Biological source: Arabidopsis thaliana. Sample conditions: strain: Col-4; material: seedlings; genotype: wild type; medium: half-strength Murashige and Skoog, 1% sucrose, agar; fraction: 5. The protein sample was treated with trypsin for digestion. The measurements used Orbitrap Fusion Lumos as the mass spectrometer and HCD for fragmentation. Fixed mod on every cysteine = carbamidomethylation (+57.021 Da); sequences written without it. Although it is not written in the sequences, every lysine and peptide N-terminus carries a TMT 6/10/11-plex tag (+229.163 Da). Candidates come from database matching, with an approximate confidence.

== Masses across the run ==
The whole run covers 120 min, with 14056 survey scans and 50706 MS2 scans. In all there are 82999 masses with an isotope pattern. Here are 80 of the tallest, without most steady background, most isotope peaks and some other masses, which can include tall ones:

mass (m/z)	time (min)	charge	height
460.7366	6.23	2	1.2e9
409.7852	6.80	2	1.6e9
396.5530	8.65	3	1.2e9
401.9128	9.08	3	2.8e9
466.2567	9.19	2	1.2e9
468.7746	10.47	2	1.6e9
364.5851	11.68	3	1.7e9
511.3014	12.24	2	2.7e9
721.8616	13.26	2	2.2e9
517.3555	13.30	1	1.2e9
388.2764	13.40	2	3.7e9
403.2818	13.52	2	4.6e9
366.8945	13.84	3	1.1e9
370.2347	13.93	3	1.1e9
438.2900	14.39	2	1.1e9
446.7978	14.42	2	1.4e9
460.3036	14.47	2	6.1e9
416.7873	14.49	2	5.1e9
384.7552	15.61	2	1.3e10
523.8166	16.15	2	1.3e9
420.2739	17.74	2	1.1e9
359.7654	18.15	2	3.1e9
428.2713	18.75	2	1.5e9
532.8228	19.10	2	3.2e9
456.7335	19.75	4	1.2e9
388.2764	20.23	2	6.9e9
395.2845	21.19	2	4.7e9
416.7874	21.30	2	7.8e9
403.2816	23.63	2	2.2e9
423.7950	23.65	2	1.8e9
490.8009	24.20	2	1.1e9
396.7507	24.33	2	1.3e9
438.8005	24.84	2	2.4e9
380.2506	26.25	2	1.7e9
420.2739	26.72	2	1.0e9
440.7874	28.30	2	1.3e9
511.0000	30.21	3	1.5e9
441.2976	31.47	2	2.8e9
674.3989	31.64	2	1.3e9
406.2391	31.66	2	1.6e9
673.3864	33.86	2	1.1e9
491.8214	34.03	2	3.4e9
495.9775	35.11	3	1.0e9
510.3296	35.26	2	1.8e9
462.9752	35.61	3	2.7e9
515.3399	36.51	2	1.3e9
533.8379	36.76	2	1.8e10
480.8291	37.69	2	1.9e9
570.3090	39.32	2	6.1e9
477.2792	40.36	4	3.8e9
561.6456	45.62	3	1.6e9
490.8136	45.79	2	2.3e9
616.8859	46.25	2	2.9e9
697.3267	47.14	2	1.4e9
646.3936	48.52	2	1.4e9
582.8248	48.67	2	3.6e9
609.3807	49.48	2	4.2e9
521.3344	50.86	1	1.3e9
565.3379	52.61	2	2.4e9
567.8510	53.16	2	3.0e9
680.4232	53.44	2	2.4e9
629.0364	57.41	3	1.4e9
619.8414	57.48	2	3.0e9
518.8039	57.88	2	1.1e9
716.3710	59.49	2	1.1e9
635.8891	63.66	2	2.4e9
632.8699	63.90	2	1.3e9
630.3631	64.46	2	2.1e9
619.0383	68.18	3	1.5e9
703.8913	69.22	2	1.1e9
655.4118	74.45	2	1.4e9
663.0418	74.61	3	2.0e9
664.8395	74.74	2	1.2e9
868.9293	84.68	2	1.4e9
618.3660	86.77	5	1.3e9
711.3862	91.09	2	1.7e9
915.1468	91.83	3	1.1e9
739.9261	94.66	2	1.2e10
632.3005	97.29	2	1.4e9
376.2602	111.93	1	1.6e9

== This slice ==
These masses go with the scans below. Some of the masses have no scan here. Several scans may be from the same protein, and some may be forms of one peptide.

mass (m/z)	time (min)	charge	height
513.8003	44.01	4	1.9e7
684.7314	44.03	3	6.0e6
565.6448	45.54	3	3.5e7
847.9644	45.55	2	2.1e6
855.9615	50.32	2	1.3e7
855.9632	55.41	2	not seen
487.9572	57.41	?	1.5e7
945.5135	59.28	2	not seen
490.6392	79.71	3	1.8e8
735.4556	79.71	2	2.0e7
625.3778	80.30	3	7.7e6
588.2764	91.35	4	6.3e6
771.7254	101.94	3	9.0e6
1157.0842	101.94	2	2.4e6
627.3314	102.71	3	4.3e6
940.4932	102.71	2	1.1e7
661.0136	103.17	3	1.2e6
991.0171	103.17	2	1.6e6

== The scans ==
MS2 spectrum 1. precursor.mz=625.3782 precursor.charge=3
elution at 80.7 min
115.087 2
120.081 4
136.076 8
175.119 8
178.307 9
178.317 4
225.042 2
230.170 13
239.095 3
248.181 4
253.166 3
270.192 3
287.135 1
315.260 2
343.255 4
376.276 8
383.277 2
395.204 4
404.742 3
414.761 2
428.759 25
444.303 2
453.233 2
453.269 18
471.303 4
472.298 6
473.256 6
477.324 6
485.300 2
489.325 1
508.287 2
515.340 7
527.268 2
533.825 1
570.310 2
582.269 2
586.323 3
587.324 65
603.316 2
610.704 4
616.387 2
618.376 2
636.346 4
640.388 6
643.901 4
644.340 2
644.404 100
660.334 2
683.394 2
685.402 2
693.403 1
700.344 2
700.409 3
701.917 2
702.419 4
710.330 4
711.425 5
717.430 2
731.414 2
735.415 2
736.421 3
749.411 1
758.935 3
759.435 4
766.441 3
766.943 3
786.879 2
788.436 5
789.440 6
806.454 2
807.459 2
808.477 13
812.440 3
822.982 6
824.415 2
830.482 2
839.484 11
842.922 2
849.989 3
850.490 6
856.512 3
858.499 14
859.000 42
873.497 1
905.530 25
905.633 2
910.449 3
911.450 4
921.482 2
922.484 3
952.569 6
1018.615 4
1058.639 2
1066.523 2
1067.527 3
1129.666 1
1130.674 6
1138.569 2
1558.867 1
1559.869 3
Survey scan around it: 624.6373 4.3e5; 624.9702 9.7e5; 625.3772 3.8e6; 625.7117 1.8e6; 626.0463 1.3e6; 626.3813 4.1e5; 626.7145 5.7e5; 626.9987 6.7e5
Interpretation: LEDLRIPPAYTK, 0.99
Source protein: Ribulose bisphosphate carboxylase large chain (rbcL, O03042)
Assigned peaks:
| m/z | ion |
|---|---|
| 644.404 | y9++ |
| 587.324 | b3 |
| 428.759 | b5++ |
| 905.530 | y6 |
| 453.269 | y6++ |
| 230.170 | whole tag |
| 808.477 | y5 |
| 839.484 | b5-NH3 |
| 136.076 | imm. Y |
| 376.276 | y1 |
| 640.388 | y3 |
| 477.324 | y2 |
| 952.569 | b6-NH3 |
| 472.298 | b2 |
| 711.425 | y4 |
| 1018.615 | y7 |
| 343.255 | b1 |
| 404.742 | y5++ |
| 766.943 | y11++ iso1 |
| 700.409 | b4 |
| 856.512 | b5 |
| 766.441 | y11++ |
| 270.192 | LR internal |
| 315.260 | a1 |
| 701.917 | y10++ |
| 444.303 | a2 |
| 485.300 | b6++ |
| 383.277 | LRI internal |
| 533.825 | b7++ |

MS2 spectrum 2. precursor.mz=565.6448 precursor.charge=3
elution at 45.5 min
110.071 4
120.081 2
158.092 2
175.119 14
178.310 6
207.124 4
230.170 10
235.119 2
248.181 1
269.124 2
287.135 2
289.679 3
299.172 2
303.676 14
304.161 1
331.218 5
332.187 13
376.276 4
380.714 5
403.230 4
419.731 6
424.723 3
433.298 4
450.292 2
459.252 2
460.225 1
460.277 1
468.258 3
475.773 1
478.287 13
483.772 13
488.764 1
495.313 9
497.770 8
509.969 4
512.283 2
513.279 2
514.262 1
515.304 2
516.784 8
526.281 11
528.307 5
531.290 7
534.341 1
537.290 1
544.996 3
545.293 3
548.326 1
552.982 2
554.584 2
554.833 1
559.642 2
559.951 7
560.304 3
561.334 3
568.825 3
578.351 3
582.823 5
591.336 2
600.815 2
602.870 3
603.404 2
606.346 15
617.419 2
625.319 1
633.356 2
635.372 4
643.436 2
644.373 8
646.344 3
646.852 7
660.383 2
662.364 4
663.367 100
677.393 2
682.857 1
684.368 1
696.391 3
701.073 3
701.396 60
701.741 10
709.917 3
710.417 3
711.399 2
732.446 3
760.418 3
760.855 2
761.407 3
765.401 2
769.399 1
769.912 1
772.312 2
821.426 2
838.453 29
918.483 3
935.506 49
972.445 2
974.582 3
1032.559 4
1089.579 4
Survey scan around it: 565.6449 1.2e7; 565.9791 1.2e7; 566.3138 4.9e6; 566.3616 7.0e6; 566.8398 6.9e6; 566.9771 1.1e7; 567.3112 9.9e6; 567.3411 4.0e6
Interpretation: TFQGPPHGIQVER, 0.99
Source protein: Ribulose bisphosphate carboxylase large chain (rbcL, O03042)
Assigned peaks:
| m/z | ion |
|---|---|
| 663.367 | b4 |
| 701.396 | y6 |
| 935.506 | y8 |
| 838.453 | y7 |
| 606.346 | b3 |
| 175.119 | y1 |
| 478.287 | b2 |
| 526.281 | b8++ |
| 230.170 | whole tag |
| 516.784 | y9++ |
| 497.770 | b7++ |
| 644.373 | y5 |
| 531.290 | y4 |
| 646.852 | b10++ |
| 419.731 | y7++ |
| 331.218 | b1 |
| 582.823 | b9++ |
| 110.071 | imm. H |
| 1089.579 | y10 |
| 403.230 | y3 |
| 635.372 | a4 |
| 207.124 | PH-CO internal |
| 1032.559 | y9 |
| 578.351 | a3 |
| 918.483 | y8-NH3 |
| 760.418 | b5 |
| 468.258 | y8++ |
| 696.391 | b11++ |
| 646.344 | b4-NH3 |
| 545.293 | y10++ |
| 299.172 | GIQ internal |
| 821.426 | y7-NH3 |
| 450.292 | a2 |
| 120.081 | imm. F |
| 559.642 | p-H2O+++ |
| 235.119 | PH internal |
| 287.135 | y2-NH3 |
| 513.279 | y4-H2O |
| 158.092 | y1-NH3 |
| 600.815 | y11-NH3++ |
| 459.252 | y8-H2O++ |
| 684.368 | y6-NH3 |
| 488.764 | b7-H2O++ |
| 460.277 | b2-H2O |
| 304.161 | y2 |
| 682.857 | y12++ |
| 514.262 | y4-NH3 |

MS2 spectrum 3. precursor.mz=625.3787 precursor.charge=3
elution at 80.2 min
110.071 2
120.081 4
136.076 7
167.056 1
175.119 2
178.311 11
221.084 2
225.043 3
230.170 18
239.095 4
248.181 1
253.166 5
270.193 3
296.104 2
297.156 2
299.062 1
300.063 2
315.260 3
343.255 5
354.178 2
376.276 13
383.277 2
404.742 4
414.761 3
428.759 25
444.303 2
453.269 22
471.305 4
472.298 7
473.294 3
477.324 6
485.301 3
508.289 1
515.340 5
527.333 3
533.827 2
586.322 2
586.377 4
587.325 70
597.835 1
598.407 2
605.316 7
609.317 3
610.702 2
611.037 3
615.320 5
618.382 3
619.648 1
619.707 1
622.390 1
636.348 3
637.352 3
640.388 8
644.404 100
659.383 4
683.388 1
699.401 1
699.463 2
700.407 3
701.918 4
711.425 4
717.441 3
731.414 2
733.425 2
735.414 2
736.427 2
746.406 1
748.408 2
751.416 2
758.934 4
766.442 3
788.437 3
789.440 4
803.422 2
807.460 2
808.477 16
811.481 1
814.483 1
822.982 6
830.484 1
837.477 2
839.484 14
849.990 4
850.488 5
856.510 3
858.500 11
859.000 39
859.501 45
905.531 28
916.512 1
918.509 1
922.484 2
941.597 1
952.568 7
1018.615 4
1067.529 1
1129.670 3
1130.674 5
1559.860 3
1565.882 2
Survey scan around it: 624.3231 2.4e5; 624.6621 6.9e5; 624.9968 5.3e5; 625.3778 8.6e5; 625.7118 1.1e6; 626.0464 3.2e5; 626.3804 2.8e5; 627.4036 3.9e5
Same precursor as scan 1. Recurring here: that scan's y5, y5++, y6, y6++, y7, y9++, y10++ and y11++.
Interpretation: LEDLRIPPAYTK, 0.99
Source protein: Ribulose bisphosphate carboxylase large chain (rbcL, O03042)
Assigned peaks:
| m/z | ion |
|---|---|
| 644.404 | y9++ |
| 587.325 | b3 |
| 905.531 | y6 |
| 428.759 | b5++ |
| 453.269 | y6++ |
| 230.170 | whole tag |
| 808.477 | y5 |
| 839.484 | b5-NH3 |
| 376.276 | y1 |
| 640.388 | y3 |
| 136.076 | imm. Y |
| 952.568 | b6-NH3 |
| 472.298 | b2 |
| 477.324 | y2 |
| 343.255 | b1 |
| 711.425 | y4 |
| 701.918 | y10++ |
| 404.742 | y5++ |
| 1018.615 | y7 |
| 485.301 | b6++ |
| 270.193 | LR internal |
| 766.442 | y11++ |
| 315.260 | a1 |
| 856.510 | b5 |
| 700.407 | b4 |
| 444.303 | a2 |
| 533.827 | b7++ |
| 383.277 | LRI internal |
| 619.707 | p-NH3+++ |
| 699.401 | b10++ |

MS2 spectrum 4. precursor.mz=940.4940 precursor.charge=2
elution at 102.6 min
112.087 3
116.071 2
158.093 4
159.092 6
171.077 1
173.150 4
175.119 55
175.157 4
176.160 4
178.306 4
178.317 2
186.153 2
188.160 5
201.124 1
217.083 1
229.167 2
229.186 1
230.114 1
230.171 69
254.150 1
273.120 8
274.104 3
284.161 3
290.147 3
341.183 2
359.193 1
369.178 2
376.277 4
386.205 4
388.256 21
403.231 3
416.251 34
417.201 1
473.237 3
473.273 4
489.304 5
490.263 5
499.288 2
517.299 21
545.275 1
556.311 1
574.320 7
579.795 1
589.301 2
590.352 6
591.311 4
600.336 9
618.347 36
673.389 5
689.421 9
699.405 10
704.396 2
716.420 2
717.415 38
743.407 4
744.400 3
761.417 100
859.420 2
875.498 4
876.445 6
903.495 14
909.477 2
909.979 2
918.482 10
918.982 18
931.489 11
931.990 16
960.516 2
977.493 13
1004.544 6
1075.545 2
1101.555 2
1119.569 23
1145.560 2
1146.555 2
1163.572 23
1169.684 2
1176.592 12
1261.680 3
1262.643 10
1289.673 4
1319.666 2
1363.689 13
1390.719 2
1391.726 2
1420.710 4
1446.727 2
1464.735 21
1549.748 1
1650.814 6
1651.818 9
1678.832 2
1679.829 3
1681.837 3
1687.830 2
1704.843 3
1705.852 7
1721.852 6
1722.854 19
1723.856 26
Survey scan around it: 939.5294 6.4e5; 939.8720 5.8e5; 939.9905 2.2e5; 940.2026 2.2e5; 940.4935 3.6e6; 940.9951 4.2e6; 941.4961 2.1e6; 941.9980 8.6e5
Interpretation: WTTVWTDGLTSLDR, 0.99
Source protein: Ribulose bisphosphate carboxylase large chain (rbcL, O03042)
Assigned peaks:
| m/z | ion |
|---|---|
| 761.417 | y7 |
| 230.171 | whole tag |
| 175.119 | y1 |
| 717.415 | b4 |
| 618.347 | b3 |
| 416.251 | b1 |
| 1119.569 | b7 |
| 1163.572 | y10 |
| 1464.735 | y13 |
| 388.256 | a1 |
| 517.299 | b2 |
| 931.990 | p-H2O++ iso1 |
| 903.495 | b5 |
| 1363.689 | y12 |
| 977.493 | y9 |
| 1176.592 | b8 |
| 931.489 | p-H2O++ |
| 1262.643 | y11 |
| 699.405 | b4-H2O |
| 689.421 | a4 |
| 600.336 | b3-H2O |
| 273.120 | y2-NH3 |
| 1004.544 | b6 |
| 876.445 | y8 |
| 590.352 | a3 |
| 159.092 | imm. W |
| 490.263 | y4 |
| 489.304 | a2 |
| 743.407 | y7-H2O |
| 875.498 | a5 |
| 386.205 | y3-NH3 |
| 158.093 | y1-NH3 |
| 1289.673 | b9 |
| 591.311 | y5 |
| 274.104 | TDG internal |
| 290.147 | y2 |
| 403.231 | y3 |
| 473.237 | y4-NH3 |
| 112.087 | imm. R-NH3 |
| 1261.680 | a9 |
| 1101.555 | b7-H2O |
| 1446.727 | y13-H2O |
| 1146.555 | y10-NH3 |
| 859.420 | y8-NH3 |
| 704.396 | y6 |
| 1391.726 | b10 iso1 |
| 499.288 | b2-H2O |
| 1145.560 | y10-H2O |
| 1390.719 | b10 |
| 201.124 | TV internal |
| 217.083 | TD internal |
| 417.201 | TSLD internal |
| 359.193 | GLTS internal |

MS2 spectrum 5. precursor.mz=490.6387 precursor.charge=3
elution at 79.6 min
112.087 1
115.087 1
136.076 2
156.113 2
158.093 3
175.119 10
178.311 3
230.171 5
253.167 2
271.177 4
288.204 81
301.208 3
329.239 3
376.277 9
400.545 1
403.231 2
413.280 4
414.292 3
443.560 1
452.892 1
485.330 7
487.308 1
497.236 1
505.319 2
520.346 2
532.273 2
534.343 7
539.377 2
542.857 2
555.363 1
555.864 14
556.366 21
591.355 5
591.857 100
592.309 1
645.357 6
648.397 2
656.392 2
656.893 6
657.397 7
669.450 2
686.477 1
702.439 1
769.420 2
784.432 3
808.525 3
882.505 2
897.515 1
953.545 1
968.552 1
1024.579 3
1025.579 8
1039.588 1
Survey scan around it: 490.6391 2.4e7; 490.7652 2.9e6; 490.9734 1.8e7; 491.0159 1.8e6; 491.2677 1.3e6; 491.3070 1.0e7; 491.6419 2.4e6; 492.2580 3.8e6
Interpretation: ALAALRLEDLR, 0.99
Source protein: Ribulose bisphosphate carboxylase large chain (rbcL, O03042)
Assigned peaks:
| m/z | ion |
|---|---|
| 591.857 | b9++ |
| 288.204 | y2 |
| 556.366 | b4 |
| 175.119 | y1 |
| 534.343 | b8++ |
| 485.330 | b3 |
| 645.357 | y5 |
| 230.171 | whole tag |
| 413.280 | b6++ |
| 271.177 | y2-NH3 |
| 808.525 | b6-NH3 |
| 414.292 | b2 |
| 301.208 | b1 |
| 158.093 | y1-NH3 |
| 784.432 | y6-NH3 |
| 669.450 | b5 |
| 532.273 | y4 |
| 648.397 | b10++ |
| 403.231 | y3 |
| 968.552 | y8-NH3 |
| 897.515 | y7-NH3 |
| 112.087 | imm. R-NH3 |
| 1039.588 | y9-NH3 |

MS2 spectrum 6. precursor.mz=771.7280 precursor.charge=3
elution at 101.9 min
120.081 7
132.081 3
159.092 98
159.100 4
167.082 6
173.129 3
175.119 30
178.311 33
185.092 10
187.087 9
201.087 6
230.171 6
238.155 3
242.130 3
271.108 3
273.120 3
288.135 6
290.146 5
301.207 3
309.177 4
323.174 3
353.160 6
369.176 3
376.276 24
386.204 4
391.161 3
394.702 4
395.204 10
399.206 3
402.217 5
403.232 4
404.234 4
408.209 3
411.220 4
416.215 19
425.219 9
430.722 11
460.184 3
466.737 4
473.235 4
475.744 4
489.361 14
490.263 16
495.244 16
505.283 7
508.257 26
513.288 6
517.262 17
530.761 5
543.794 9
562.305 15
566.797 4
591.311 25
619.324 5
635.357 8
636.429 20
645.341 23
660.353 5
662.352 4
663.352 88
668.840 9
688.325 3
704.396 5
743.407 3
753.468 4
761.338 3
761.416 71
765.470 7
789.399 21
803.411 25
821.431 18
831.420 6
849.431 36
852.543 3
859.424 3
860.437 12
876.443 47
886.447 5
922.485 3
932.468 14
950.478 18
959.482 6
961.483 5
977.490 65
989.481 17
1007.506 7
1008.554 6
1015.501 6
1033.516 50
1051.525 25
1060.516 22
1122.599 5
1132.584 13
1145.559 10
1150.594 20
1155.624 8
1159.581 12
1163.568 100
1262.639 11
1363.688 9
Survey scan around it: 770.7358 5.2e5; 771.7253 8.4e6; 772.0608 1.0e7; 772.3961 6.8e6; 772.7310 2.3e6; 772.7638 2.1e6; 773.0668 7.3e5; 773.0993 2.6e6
Compared with scan 4, this peptide measures about 433.19 Da heavier. Recurring here: scan 4's y5, y6, y7, y8, y9, y10, y11 and y12. Shifted by that mass: scan 4's b1 to 849.431 (b6 here), b2 to 950.478 (b7 here), b3 to 1051.525 (b8 here), b4 to 1150.594 (b9 here).
Interpretation: SSTGTWTTVWTDGLTSLDR, 0.99
Source protein: Ribulose bisphosphate carboxylase large chain (rbcL, O03042)
Assigned peaks:
| m/z | ion |
|---|---|
| 1163.568 | y10 |
| 159.092 | imm. W |
| 663.352 | b5 |
| 761.416 | y7 |
| 977.490 | y9 |
| 1033.516 | b8-H2O |
| 876.443 | y8 |
| 849.431 | b6 |
| 175.119 | y1 |
| 591.311 | y5 |
| 1051.525 | b8 |
| 645.341 | b5-H2O |
| 1150.594 | b9 |
| 821.431 | a6 |
| 950.478 | b7 |
| 490.263 | y4 |
| 562.305 | b4 |
| 932.468 | b7-H2O |
| 1132.584 | b9-H2O |
| 1262.639 | y11 |
| 1145.559 | y10-H2O |
| 1363.688 | y12 |
| 635.357 | a5 |
| 505.283 | b3 |
| 959.482 | y9-H2O |
| 831.420 | b6-H2O |
| 288.135 | TW internal |
| 230.171 | whole tag |
| 290.146 | y2 |
| 704.396 | y6 |
| 1122.599 | a9 |
| 386.204 | y3-NH3 |
| 404.234 | b2 |
| 403.232 | y3 |
| 473.235 | y4-NH3 |
| 743.407 | y7-H2O |
| 460.184 | WTDG internal |
| 859.424 | y8-NH3 |
| 922.485 | a7 |
| 273.120 | y2-NH3 |

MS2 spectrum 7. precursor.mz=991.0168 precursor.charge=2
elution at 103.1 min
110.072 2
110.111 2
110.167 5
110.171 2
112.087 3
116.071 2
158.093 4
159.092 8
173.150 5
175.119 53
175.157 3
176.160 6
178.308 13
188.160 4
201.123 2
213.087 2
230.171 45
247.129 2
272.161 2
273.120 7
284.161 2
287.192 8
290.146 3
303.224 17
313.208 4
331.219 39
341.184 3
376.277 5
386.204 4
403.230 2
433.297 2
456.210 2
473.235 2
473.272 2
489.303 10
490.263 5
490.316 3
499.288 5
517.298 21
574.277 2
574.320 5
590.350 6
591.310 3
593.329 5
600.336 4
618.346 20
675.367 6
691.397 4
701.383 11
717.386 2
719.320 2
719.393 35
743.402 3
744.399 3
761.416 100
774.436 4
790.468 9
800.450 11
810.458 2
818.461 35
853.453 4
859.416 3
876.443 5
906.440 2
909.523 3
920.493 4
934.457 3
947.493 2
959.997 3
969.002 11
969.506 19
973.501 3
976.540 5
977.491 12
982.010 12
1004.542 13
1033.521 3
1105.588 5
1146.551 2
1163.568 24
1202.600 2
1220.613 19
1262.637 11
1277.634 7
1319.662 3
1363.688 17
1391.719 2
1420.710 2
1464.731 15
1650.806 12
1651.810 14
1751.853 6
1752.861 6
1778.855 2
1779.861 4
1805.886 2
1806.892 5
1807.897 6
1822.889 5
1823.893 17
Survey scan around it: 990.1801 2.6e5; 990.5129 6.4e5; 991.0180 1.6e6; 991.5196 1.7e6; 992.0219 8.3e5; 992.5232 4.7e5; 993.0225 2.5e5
Against scan 4, the neutral mass is about 101.05 Da heavier. Shared peaks include scan 4's y5, y7, y8, y9, y10, y11, y12 and y13. Shifted by that mass: that scan's b1 to 517.298 (b2 here), b2 to 618.346 (b3 here), b3 to 719.393 (b4 here), b4 to 818.461 (b5 here), b5 to 1004.542 (b6 here).
Interpretation: TWTTVWTDGLTSLDR, 0.99
Source protein: Ribulose bisphosphate carboxylase large chain (rbcL, O03042)
Assigned peaks:
| m/z | ion |
|---|---|
| 761.416 | y7 |
| 175.119 | y1 |
| 230.171 | whole tag |
| 331.219 | b1 |
| 818.461 | b5 |
| 719.393 | b4 |
| 1163.568 | y10 |
| 517.298 | b2 |
| 618.346 | b3 |
| 1220.613 | b8 |
| 1363.688 | y12 |
| 303.224 | a1 |
| 1464.731 | y13 |
| 1651.810 | y14 iso1 |
| 1004.542 | b6 |
| 977.491 | y9 |
| 982.010 | p-H2O++ |
| 1650.806 | y14 |
| 800.450 | b5-H2O |
| 701.383 | b4-H2O |
| 1262.637 | y11 |
| 489.303 | a2 |
| 790.468 | a5 |
| 159.092 | imm. W |
| 273.120 | y2-NH3 |
| 1277.634 | b9 |
| 590.350 | a3 |
| 876.443 | y8 |
| 1105.588 | b7 |
| 499.288 | b2-H2O |
| 490.263 | y4 |
| 976.540 | a6 |
| 691.397 | a4 |
| 600.336 | b3-H2O |
| 386.204 | y3-NH3 |
| 158.093 | y1-NH3 |
| 290.146 | y2 |
| 859.416 | y8-NH3 |
| 591.310 | y5 |
| 743.402 | y7-H2O |
| 112.087 | imm. R-NH3 |
| 403.230 | y3 |
| 473.235 | y4-NH3 |
| 1202.600 | b8-H2O |
| 201.123 | TV internal |
| 272.161 | GLT internal |
| 1146.551 | y10-NH3 |

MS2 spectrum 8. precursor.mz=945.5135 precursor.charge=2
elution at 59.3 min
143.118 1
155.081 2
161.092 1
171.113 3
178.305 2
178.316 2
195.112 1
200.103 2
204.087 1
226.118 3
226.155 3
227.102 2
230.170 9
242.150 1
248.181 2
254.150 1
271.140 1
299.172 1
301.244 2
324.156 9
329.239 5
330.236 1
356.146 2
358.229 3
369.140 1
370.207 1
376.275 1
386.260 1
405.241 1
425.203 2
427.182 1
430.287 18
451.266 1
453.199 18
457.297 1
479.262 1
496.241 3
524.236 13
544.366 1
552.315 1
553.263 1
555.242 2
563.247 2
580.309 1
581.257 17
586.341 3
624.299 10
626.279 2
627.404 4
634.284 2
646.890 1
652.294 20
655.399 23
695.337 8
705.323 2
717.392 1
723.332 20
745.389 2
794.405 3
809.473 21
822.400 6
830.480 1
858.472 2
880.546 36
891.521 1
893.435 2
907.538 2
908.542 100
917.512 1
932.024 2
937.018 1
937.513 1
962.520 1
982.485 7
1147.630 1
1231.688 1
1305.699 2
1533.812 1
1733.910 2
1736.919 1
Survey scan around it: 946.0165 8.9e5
Interpretation: VTPQPGVPPEEAGAAVAA, 0.85; else something unlisted, 0.15
Source protein: Ribulose bisphosphate carboxylase large chain (rbcL, O03042)
Assigned peaks:
| m/z | ion |
|---|---|
| 908.542 | b7 |
| 880.546 | a7 |
| 655.399 | b4 |
| 809.473 | b6 |
| 453.199 | PPEE internal |
| 430.287 | b2 |
| 581.257 | PPEEAG internal |
| 524.236 | PPEEA internal |
| 230.170 | whole tag |
| 324.156 | PPE internal |
| 982.485 | y11 |
| 329.239 | b1 |
| 627.404 | a4 |
| 226.118 | PQ internal |
| 171.113 | AV internal |
| 356.146 | PEE internal |
| 555.242 | PEEAGA internal |
| 200.103 | AGA internal |
| 301.244 | a1 |
| 155.081 | PG internal |
| 227.102 | PE internal |
| 195.112 | PP internal |
| 427.182 | PEEA internal |
| 161.092 | y2 |
| 271.140 | AGAA internal |
| 143.118 | AV-CO internal |
| 891.521 | b7-NH3 |
| 254.150 | PGV internal |
| 242.150 | y3-H2O |
| 1231.688 | b10 |
| 479.262 | PQPGV internal |
| 299.172 | GAAV internal |

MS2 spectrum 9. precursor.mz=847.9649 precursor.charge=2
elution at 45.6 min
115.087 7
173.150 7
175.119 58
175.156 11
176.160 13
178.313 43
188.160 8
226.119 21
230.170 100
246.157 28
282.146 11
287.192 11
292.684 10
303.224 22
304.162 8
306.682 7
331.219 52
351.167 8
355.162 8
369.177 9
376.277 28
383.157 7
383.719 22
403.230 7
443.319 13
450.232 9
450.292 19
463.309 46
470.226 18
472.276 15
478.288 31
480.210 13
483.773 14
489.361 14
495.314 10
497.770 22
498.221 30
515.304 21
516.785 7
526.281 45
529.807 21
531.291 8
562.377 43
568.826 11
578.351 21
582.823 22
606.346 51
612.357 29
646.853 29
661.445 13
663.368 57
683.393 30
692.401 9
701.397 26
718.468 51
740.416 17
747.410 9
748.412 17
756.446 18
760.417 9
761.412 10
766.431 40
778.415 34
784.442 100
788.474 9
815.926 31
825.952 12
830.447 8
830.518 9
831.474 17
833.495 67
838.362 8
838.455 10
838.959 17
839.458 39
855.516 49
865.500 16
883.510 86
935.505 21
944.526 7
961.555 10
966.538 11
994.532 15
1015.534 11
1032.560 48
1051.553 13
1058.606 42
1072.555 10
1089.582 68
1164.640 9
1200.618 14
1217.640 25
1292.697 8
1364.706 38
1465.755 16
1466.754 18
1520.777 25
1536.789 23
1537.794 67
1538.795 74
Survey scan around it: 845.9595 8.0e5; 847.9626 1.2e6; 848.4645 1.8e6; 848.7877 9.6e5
Same neutral mass as scan 2, in a different charge state and at about the same time. Shared peaks include that scan's y3, y4, y6, y7, y8, y9, y9++ and y10.
Interpretation: TFQGPPHGIQVER, 0.99
Source protein: Ribulose bisphosphate carboxylase large chain (rbcL, O03042)
Assigned peaks:
| m/z | ion |
|---|---|
| 230.170 | whole tag |
| 1089.582 | y10 |
| 175.119 | y1 |
| 663.368 | b4 |
| 331.219 | b1 |
| 606.346 | b3 |
| 1032.560 | y9 |
| 526.281 | b8++ |
| 839.458 | p-NH3++ |
| 1364.706 | y12 |
| 478.288 | b2 |
| 646.853 | b10++ |
| 701.397 | y6 |
| 1217.640 | y11 |
| 497.770 | b7++ |
| 582.823 | b9++ |
| 303.224 | a1 |
| 578.351 | a3 |
| 935.505 | y8 |
| 450.292 | a2 |
| 838.959 | p-H2O++ |
| 994.532 | b7 |
| 1200.618 | y11-NH3 |
| 1051.553 | b8 |
| 966.538 | a7 |
| 1015.534 | y9-NH3 |
| 1072.555 | y10-NH3 |
| 838.455 | y7 |
| 760.417 | b5 |
| 1164.640 | b9 |
| 304.162 | y2 |
| 531.291 | y4 |
| 1292.697 | b10 |
| 516.785 | y9++ |
| 403.230 | y3 |

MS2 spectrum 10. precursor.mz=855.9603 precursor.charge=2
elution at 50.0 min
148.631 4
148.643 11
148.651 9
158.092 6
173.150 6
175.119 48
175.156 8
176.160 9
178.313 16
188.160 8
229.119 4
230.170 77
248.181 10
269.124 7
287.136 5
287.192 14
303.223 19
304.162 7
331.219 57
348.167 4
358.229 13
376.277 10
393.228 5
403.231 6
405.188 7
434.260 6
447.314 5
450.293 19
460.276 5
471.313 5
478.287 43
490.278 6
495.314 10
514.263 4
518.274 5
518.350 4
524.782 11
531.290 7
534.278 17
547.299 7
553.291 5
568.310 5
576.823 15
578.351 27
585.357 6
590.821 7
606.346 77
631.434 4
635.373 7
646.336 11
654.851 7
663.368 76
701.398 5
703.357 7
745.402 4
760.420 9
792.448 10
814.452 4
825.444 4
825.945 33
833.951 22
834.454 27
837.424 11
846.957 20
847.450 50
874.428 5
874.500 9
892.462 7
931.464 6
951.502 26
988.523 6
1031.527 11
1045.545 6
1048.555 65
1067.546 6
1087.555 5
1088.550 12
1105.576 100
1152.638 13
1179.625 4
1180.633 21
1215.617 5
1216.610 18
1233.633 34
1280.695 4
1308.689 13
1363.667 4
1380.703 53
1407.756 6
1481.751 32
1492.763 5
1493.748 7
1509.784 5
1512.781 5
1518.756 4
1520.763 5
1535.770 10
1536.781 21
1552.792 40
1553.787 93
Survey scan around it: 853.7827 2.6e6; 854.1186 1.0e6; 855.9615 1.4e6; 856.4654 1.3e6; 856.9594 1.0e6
Compared with scan 9, the neutral mass is about 15.99 Da heavier. Shared peaks include that scan's b3, b4, b5, y1, y2, y3, y4 and y6. Moved by the same mass, divided by the ion's charge: that scan's b8 to 1067.546, b8++ to 534.278, b9 to 1180.633, b9++ to 590.821, b10 to 1308.689.
Interpretation: TFQGPPH(+15.99)GIQVER, 0.65; else TFQGPP(+15.99)HGIQVER, 0.05; else something unlisted, 0.30
Source protein: Ribulose bisphosphate carboxylase large chain (rbcL, O03042), if the peptide is right
Assigned peaks under the best match:
| m/z | ion |
|---|---|
| 1105.576 | y10 |
| 230.170 | whole tag |
| 606.346 | b3 |
| 663.368 | b4 |
| 1048.555 | y9 |
| 331.219 | b1 |
| 1380.703 | y12 |
| 847.450 | p-NH3++ |
| 175.119 | y1 |
| 478.287 | b2 |
| 1233.633 | y11 |
| 578.351 | a3 |
| 951.502 | y8 |
| 1180.633 | b9 |
| 846.957 | p-H2O++ |
| 303.223 | a1 |
| 450.293 | a2 |
| 1216.610 | y11-NH3 |
| 534.278 | b8++ |
| 1152.638 | a9 |
| 1308.689 | b10 |
| 1088.550 | y10-NH3 |
| 1031.527 | y9-NH3 |
| 837.424 | y7-NH3 |
| 524.782 | y9++ |
| 646.336 | b4-NH3 |
| 760.420 | b5 |
| 531.290 | y4 |
| 590.821 | b9++ |
| 304.162 | y2 |
| 635.373 | a4 |
| 654.851 | b10++ |
| 405.188 | GPPH(+15.99) internal |
| 1407.756 | b11 |
| 1067.546 | b8 |
| 158.092 | y1-NH3 |
| 403.231 | y3 |
| 1215.617 | y11-H2O |
| 460.276 | b2-H2O |
| 518.274 | PPH(+15.99)GI internal |
| 287.136 | y2-NH3 |
| 553.291 | y10++ |
| 701.398 | y6 |
| 1363.667 | y12-NH3 |
| 514.263 | y4-NH3 |
| 348.167 | PPH(+15.99) internal |
| 1280.695 | a10 |
| 229.119 | VE internal |

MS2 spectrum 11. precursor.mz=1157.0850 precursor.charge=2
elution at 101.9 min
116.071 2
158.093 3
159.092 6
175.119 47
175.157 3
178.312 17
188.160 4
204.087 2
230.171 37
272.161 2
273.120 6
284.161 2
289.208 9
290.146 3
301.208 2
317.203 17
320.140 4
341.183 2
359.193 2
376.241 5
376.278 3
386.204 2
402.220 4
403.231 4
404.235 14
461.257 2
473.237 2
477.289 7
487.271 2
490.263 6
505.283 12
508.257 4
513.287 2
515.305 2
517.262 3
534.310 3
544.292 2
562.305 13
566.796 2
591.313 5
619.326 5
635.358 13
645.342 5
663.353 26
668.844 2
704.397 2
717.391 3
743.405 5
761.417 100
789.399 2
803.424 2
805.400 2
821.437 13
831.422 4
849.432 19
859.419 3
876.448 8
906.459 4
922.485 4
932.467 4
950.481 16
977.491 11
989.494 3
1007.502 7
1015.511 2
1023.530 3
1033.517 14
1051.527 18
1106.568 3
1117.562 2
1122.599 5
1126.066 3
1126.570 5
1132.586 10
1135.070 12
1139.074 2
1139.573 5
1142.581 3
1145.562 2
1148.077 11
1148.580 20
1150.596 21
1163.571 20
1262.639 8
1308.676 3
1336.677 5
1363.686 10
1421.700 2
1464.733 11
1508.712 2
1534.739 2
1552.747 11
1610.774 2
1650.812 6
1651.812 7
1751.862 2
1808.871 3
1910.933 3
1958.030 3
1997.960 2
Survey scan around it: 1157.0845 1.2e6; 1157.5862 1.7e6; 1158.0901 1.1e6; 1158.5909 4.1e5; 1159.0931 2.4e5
Same neutral mass as scan 6, at another charge and at about the same time. Recurring here: scan 6's y5, y6, y7, y8, y9, y10, y11 and y12.
Interpretation: SSTGTWTTVWTDGLTSLDR, 0.99
Source protein: Ribulose bisphosphate carboxylase large chain (rbcL, O03042)
Assigned peaks:
| m/z | ion |
|---|---|
| 761.417 | y7 |
| 175.119 | y1 |
| 230.171 | whole tag |
| 663.353 | b5 |
| 1150.596 | b9 |
| 1163.571 | y10 |
| 1148.580 | p-NH3++ |
| 849.432 | b6 |
| 1051.527 | b8 |
| 317.203 | b1 |
| 950.481 | b7 |
| 404.235 | b2 |
| 1033.517 | b8-H2O |
| 635.358 | a5 |
| 562.305 | b4 |
| 821.437 | a6 |
| 505.283 | b3 |
| 1148.077 | p-H2O++ |
| 977.491 | y9 |
| 1552.747 | b12 |
| 1464.733 | y13 |
| 1132.586 | b9-H2O |
| 1363.686 | y12 |
| 289.208 | a1 |
| 876.448 | y8 |
| 1262.639 | y11 |
| 1651.812 | y14 iso1 |
| 477.289 | a3 |
| 273.120 | y2-NH3 |
| 159.092 | imm. W |
| 490.263 | y4 |
| 1650.812 | y14 |
| 1336.677 | b10 |
| 376.241 | a2 |
| 1122.599 | a9 |
| 645.342 | b5-H2O |
| 743.405 | y7-H2O |
| 591.313 | y5 |
| 932.467 | b7-H2O |
| 831.422 | b6-H2O |
| 403.231 | y3 |
| 922.485 | a7 |
| 290.146 | y2 |
| 1910.933 | b16 |
| 1023.530 | a8 |
| 1808.871 | y16 |
| 158.093 | y1-NH3 |
| 859.419 | y8-NH3 |
| 1308.676 | a10 |
| 534.310 | a4 |
| 386.204 | y3-NH3 |
| 359.193 | GLTS internal |
| 1145.562 | y10-H2O |
| 704.397 | y6 |
| 544.292 | b4-H2O |
| 1534.739 | b12-H2O |
| 1751.862 | y15 |
| 487.271 | b3-H2O |
| 272.161 | GLT internal |
| 473.237 | y4-NH3 |

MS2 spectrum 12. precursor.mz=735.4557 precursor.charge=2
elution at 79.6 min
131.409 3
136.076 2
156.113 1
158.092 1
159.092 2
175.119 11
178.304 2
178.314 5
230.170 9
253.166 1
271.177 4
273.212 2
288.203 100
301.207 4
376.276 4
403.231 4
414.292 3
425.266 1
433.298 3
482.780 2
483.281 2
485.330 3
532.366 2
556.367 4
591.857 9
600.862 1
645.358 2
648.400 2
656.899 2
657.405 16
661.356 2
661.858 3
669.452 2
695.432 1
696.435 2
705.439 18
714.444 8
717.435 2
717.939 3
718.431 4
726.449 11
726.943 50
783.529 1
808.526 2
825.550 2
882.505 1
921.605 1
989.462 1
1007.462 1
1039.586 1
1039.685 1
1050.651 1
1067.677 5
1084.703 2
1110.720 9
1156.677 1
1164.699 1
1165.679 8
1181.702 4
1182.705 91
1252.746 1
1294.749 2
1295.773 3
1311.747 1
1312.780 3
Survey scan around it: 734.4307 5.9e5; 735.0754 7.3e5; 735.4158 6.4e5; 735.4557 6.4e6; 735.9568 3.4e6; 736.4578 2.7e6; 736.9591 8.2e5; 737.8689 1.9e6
Same neutral mass as scan 5, at another charge and at about the same time. Shared peaks include that scan's b4, b5, b9++, b10++, y1, y2, y3 and y5.
Interpretation: ALAALRLEDLR, 0.99
Source protein: Ribulose bisphosphate carboxylase large chain (rbcL, O03042)
Assigned peaks:
| m/z | ion |
|---|---|
| 288.203 | y2 |
| 1182.705 | b9 |
| 726.943 | p-NH3++ |
| 175.119 | y1 |
| 726.449 | p-H2O++ |
| 230.170 | whole tag |
| 591.857 | b9++ |
| 1165.679 | b9-NH3 |
| 1067.677 | b8 |
| 301.207 | b1 |
| 403.231 | y3 |
| 556.367 | b4 |
| 271.177 | y2-NH3 |
| 414.292 | b2 |
| 485.330 | b3 |
| 808.526 | b6-NH3 |
| 669.452 | b5 |
| 648.400 | b10++ |
| 273.212 | a1 |
| 645.358 | y5 |
| 825.550 | b6 |
| 921.605 | b7-NH3 |
| 158.092 | y1-NH3 |
| 1050.651 | b8-NH3 |
| 1039.685 | a8 |
| 1039.586 | y9-NH3 |
| 1164.699 | b9-H2O |

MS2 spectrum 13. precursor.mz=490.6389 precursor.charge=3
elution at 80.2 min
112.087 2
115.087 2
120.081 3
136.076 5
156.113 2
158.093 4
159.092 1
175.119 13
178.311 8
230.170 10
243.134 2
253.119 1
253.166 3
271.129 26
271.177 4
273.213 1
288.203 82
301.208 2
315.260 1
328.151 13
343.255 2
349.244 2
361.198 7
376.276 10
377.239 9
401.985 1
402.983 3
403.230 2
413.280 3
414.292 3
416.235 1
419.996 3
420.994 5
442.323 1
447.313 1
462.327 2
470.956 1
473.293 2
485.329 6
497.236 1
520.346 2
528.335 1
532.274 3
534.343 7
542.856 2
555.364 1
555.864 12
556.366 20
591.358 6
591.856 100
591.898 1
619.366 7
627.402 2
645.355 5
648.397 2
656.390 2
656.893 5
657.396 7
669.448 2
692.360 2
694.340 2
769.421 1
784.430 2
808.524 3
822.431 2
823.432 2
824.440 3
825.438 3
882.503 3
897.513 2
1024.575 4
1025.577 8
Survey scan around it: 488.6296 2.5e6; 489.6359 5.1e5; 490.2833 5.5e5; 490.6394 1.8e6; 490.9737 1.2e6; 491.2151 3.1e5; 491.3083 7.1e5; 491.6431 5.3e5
Same precursor as scan 5. Shared peaks include that scan's b8++, b9++, b10++, y1, y2, y3, y4 and y5.
Interpretation: ALAALRLEDLR, 0.99
Source protein: Ribulose bisphosphate carboxylase large chain (rbcL, O03042)
Assigned peaks:
| m/z | ion |
|---|---|
| 591.856 | b9++ |
| 288.203 | y2 |
| 556.366 | b4 |
| 175.119 | y1 |
| 230.170 | whole tag |
| 534.343 | b8++ |
| 485.329 | b3 |
| 645.355 | y5 |
| 158.093 | y1-NH3 |
| 271.177 | y2-NH3 |
| 808.524 | b6-NH3 |
| 414.292 | b2 |
| 413.280 | b6++ |
| 532.274 | y4 |
| 243.134 | LE internal |
| 301.208 | b1 |
| 669.448 | b5 |
| 784.430 | y6-NH3 |
| 648.397 | b10++ |
| 112.087 | imm. R-NH3 |
| 403.230 | y3 |
| 897.513 | y7-NH3 |
| 273.213 | a1 |

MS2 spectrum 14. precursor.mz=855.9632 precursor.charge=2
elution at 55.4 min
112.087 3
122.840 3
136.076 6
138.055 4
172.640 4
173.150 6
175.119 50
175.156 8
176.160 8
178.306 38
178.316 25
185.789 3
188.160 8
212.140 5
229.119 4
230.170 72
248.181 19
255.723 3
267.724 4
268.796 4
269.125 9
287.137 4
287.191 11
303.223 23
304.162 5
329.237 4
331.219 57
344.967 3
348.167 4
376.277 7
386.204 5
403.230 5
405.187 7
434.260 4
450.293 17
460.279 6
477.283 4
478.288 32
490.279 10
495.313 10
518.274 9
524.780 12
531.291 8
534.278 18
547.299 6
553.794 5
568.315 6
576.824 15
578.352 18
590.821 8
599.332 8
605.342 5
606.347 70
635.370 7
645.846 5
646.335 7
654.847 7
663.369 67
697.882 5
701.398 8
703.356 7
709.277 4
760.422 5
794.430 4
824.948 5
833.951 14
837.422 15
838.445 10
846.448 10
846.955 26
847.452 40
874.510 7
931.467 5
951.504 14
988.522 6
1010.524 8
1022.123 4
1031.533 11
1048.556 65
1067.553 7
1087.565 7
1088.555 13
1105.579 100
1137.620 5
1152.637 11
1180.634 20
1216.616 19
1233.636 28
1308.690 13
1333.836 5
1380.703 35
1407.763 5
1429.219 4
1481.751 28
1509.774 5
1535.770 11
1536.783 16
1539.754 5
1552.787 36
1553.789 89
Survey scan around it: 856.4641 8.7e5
Relative to scan 9, this peptide measures about 16.00 Da heavier. Recurring here: scan 9's b3, b4, b5, y1, y2, y3, y4 and y6. Moved by the same mass, divided by the ion's charge: scan 9's b7 to 1010.524, b8 to 1067.553, b8++ to 534.278, b9 to 1180.634, b9++ to 590.821.
Interpretation: TFQGPPH(+15.99)GIQVER, 0.50; else TFQGPP(+15.99)HGIQVER, 0.25; else something unlisted, 0.25
Source protein: Ribulose bisphosphate carboxylase large chain (rbcL, O03042), if the peptide is right
Assigned peaks under the best match:
| m/z | ion |
|---|---|
| 1105.579 | y10 |
| 230.170 | whole tag |
| 606.347 | b3 |
| 663.369 | b4 |
| 1048.556 | y9 |
| 331.219 | b1 |
| 175.119 | y1 |
| 847.452 | p-NH3++ |
| 1380.703 | y12 |
| 478.288 | b2 |
| 1233.636 | y11 |
| 846.955 | p-H2O++ |
| 303.223 | a1 |
| 1180.634 | b9 |
| 1216.616 | y11-NH3 |
| 534.278 | b8++ |
| 578.352 | a3 |
| 450.293 | a2 |
| 837.422 | y7-NH3 |
| 951.504 | y8 |
| 1088.555 | y10-NH3 |
| 1308.690 | b10 |
| 524.780 | y9++ |
| 1031.533 | y9-NH3 |
| 1152.637 | a9 |
| 518.274 | PPH(+15.99)GI internal |
| 1010.524 | b7 |
| 590.821 | b9++ |
| 701.398 | y6 |
| 531.291 | y4 |
| 1067.553 | b8 |
| 405.187 | GPPH(+15.99) internal |
| 635.370 | a4 |
| 654.847 | b10++ |
| 646.335 | PPH(+15.99)GIQ internal |
| 1087.565 | y10-H2O |
| 460.279 | b2-H2O |
| 386.204 | y3-NH3 |
| 1407.763 | b11 |
| 760.422 | b5 |
| 304.162 | y2 |
| 403.230 | y3 |
| 645.846 | b10-H2O++ |
| 348.167 | PPH(+15.99) internal |
| 287.137 | y2-NH3 |
| 229.119 | VE internal |
| 112.087 | imm. R-NH3 |

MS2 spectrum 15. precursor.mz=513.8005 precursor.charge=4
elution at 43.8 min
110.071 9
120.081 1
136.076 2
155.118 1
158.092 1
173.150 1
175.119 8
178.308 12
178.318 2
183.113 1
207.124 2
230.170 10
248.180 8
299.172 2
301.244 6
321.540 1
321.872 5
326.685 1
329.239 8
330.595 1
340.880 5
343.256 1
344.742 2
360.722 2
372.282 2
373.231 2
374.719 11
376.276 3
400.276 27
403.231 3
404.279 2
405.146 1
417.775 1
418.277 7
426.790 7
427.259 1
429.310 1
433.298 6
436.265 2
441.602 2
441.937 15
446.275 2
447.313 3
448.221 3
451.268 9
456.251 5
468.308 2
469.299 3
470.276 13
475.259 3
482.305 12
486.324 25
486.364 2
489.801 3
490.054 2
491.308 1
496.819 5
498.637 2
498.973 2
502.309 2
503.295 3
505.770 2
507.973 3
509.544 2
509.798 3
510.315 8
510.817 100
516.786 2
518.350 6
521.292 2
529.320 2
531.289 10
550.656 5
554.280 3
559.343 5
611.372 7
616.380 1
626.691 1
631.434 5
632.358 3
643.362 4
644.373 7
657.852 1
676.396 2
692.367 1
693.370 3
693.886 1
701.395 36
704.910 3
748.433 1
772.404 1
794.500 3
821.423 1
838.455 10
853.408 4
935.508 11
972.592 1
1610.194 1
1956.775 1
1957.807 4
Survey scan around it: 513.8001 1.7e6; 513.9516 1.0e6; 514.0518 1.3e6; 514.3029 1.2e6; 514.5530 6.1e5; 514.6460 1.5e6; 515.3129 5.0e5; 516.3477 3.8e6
Relative to scan 9, the neutral mass is about 357.26 Da heavier. The peaks in common include that scan's y1, y3, y4, y6, y7, y8 and y9++. Moved by the same mass, divided by the ion's charge: that scan's b7++ to 676.396 (b8++ here), b8++ to 704.910 (b9++ here).
Interpretation: KTFQGPPHGIQVER, 0.99
Source protein: Ribulose bisphosphate carboxylase large chain (rbcL, O03042)
Assigned peaks:
| m/z | ion |
|---|---|
| 510.817 | b5++ |
| 701.395 | y6 |
| 470.276 | b9+++ |
| 482.305 | b4++ |
| 935.508 | y8 |
| 838.455 | y7 |
| 531.289 | y4 |
| 230.170 | whole tag |
| 451.268 | b8+++ |
| 110.071 | imm. H |
| 175.119 | y1 |
| 418.277 | b3++ |
| 644.373 | y5 |
| 559.343 | b6++ |
| 550.656 | b11+++ |
| 509.798 | p-NH3++++ iso1 |
| 704.910 | b9++ |
| 507.973 | b10+++ |
| 403.231 | y3 |
| 344.742 | b2++ |
| 509.544 | p-NH3++++ |
| 676.396 | b8++ |
| 502.309 | b5-NH3++ |
| 516.786 | y9++ |
| 299.172 | GIQ internal |
| 626.691 | b13+++ |
| 120.081 | imm. F |
| 158.092 | y1-NH3 |
| 821.423 | y7-NH3 |

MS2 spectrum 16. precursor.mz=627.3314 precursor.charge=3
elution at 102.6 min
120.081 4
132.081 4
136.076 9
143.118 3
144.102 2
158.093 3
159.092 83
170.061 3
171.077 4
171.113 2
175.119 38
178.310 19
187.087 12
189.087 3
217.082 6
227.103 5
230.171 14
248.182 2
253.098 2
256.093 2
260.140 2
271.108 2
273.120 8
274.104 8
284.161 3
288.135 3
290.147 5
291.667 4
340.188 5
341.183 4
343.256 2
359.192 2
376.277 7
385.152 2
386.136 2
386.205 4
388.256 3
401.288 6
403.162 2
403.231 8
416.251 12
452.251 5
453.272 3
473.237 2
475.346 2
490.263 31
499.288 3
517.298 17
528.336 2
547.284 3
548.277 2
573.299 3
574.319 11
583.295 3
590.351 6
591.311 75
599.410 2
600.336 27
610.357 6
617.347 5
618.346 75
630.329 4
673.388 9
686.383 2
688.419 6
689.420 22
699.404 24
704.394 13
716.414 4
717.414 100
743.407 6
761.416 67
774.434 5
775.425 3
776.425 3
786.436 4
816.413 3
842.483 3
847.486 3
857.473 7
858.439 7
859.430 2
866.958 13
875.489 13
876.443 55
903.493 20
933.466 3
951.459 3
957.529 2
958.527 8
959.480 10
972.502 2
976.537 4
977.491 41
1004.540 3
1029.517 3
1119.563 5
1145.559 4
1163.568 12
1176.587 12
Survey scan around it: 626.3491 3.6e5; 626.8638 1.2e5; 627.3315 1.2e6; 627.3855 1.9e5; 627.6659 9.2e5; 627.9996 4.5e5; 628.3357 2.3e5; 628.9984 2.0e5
The same neutral mass as scan 4, in a different charge state and at about the same time. Shared peaks include scan 4's y3, y4, y5, y6, y7, y8, y9 and y10.
Interpretation: WTTVWTDGLTSLDR, 0.99
Source protein: Ribulose bisphosphate carboxylase large chain (rbcL, O03042)
Assigned peaks:
| m/z | ion |
|---|---|
| 717.414 | b4 |
| 159.092 | imm. W |
| 591.311 | y5 |
| 618.346 | b3 |
| 761.416 | y7 |
| 876.443 | y8 |
| 977.491 | y9 |
| 175.119 | y1 |
| 490.263 | y4 |
| 600.336 | b3-H2O |
| 699.404 | b4-H2O |
| 689.420 | a4 |
| 903.493 | b5 |
| 517.298 | b2 |
| 230.171 | whole tag |
| 704.394 | y6 |
| 416.251 | b1 |
| 1176.587 | b8 |
| 1163.568 | y10 |
| 959.480 | y9-H2O |
| 273.120 | y2-NH3 |
| 403.231 | y3 |
| 274.104 | TDG internal |
| 858.439 | y8-H2O |
| 217.082 | TD internal |
| 743.407 | y7-H2O |
| 590.351 | a3 |
| 1119.563 | b7 |
| 290.147 | y2 |
| 171.077 | TS-H2O internal |
| 1145.559 | y10-H2O |
| 386.205 | y3-NH3 |
| 499.288 | b2-H2O |
| 573.299 | y5-H2O |
| 1004.540 | b6 |
| 143.118 | GL-CO internal |
| 189.087 | TS internal |
| 288.135 | WT internal |
| 158.093 | y1-NH3 |
| 388.256 | a1 |
| 403.162 | WTD internal |
| 686.383 | y6-H2O |
| 385.152 | WTD-H2O internal |
| 260.140 | WT-CO internal |
| 473.237 | y4-NH3 |
| 256.093 | TDG-H2O internal |
| 359.192 | GLTS internal |
| 171.113 | GL internal |

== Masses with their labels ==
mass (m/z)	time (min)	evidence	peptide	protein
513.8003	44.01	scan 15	KTFQGPPHGIQVER	rbcL
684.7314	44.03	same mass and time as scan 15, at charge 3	KTFQGPPHGIQVER	rbcL
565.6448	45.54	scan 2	TFQGPPHGIQVER	rbcL
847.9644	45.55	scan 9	TFQGPPHGIQVER	rbcL
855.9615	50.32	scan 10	TFQGPPH(+15.99)GIQVER (uncertain)	rbcL, if the peptide is right
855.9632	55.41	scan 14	TFQGPPH(+15.99)GIQVER (uncertain)	rbcL, if the peptide is right
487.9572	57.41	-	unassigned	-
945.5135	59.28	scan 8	VTPQPGVPPEEAGAAVAA	rbcL
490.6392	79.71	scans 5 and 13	ALAALRLEDLR	rbcL
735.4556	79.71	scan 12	ALAALRLEDLR	rbcL
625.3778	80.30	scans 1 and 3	LEDLRIPPAYTK	rbcL
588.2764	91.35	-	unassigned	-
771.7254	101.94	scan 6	SSTGTWTTVWTDGLTSLDR	rbcL
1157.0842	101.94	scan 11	SSTGTWTTVWTDGLTSLDR	rbcL
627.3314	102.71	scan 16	WTTVWTDGLTSLDR	rbcL
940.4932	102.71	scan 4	WTTVWTDGLTSLDR	rbcL
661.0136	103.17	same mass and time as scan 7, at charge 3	TWTTVWTDGLTSLDR	rbcL
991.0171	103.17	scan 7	TWTTVWTDGLTSLDR	rbcL

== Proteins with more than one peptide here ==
- Scans 1, 2, 3, 4, 5, 6, 7, 8, 9, 11, 12, 13, 15 and 16: 8 peptides of Ribulose bisphosphate carboxylase large chain (rbcL, O03042). These scans cover residues 42-59, 61-79 and 129-159 of its 479 residues. Scans 10 and 14 may belong here too.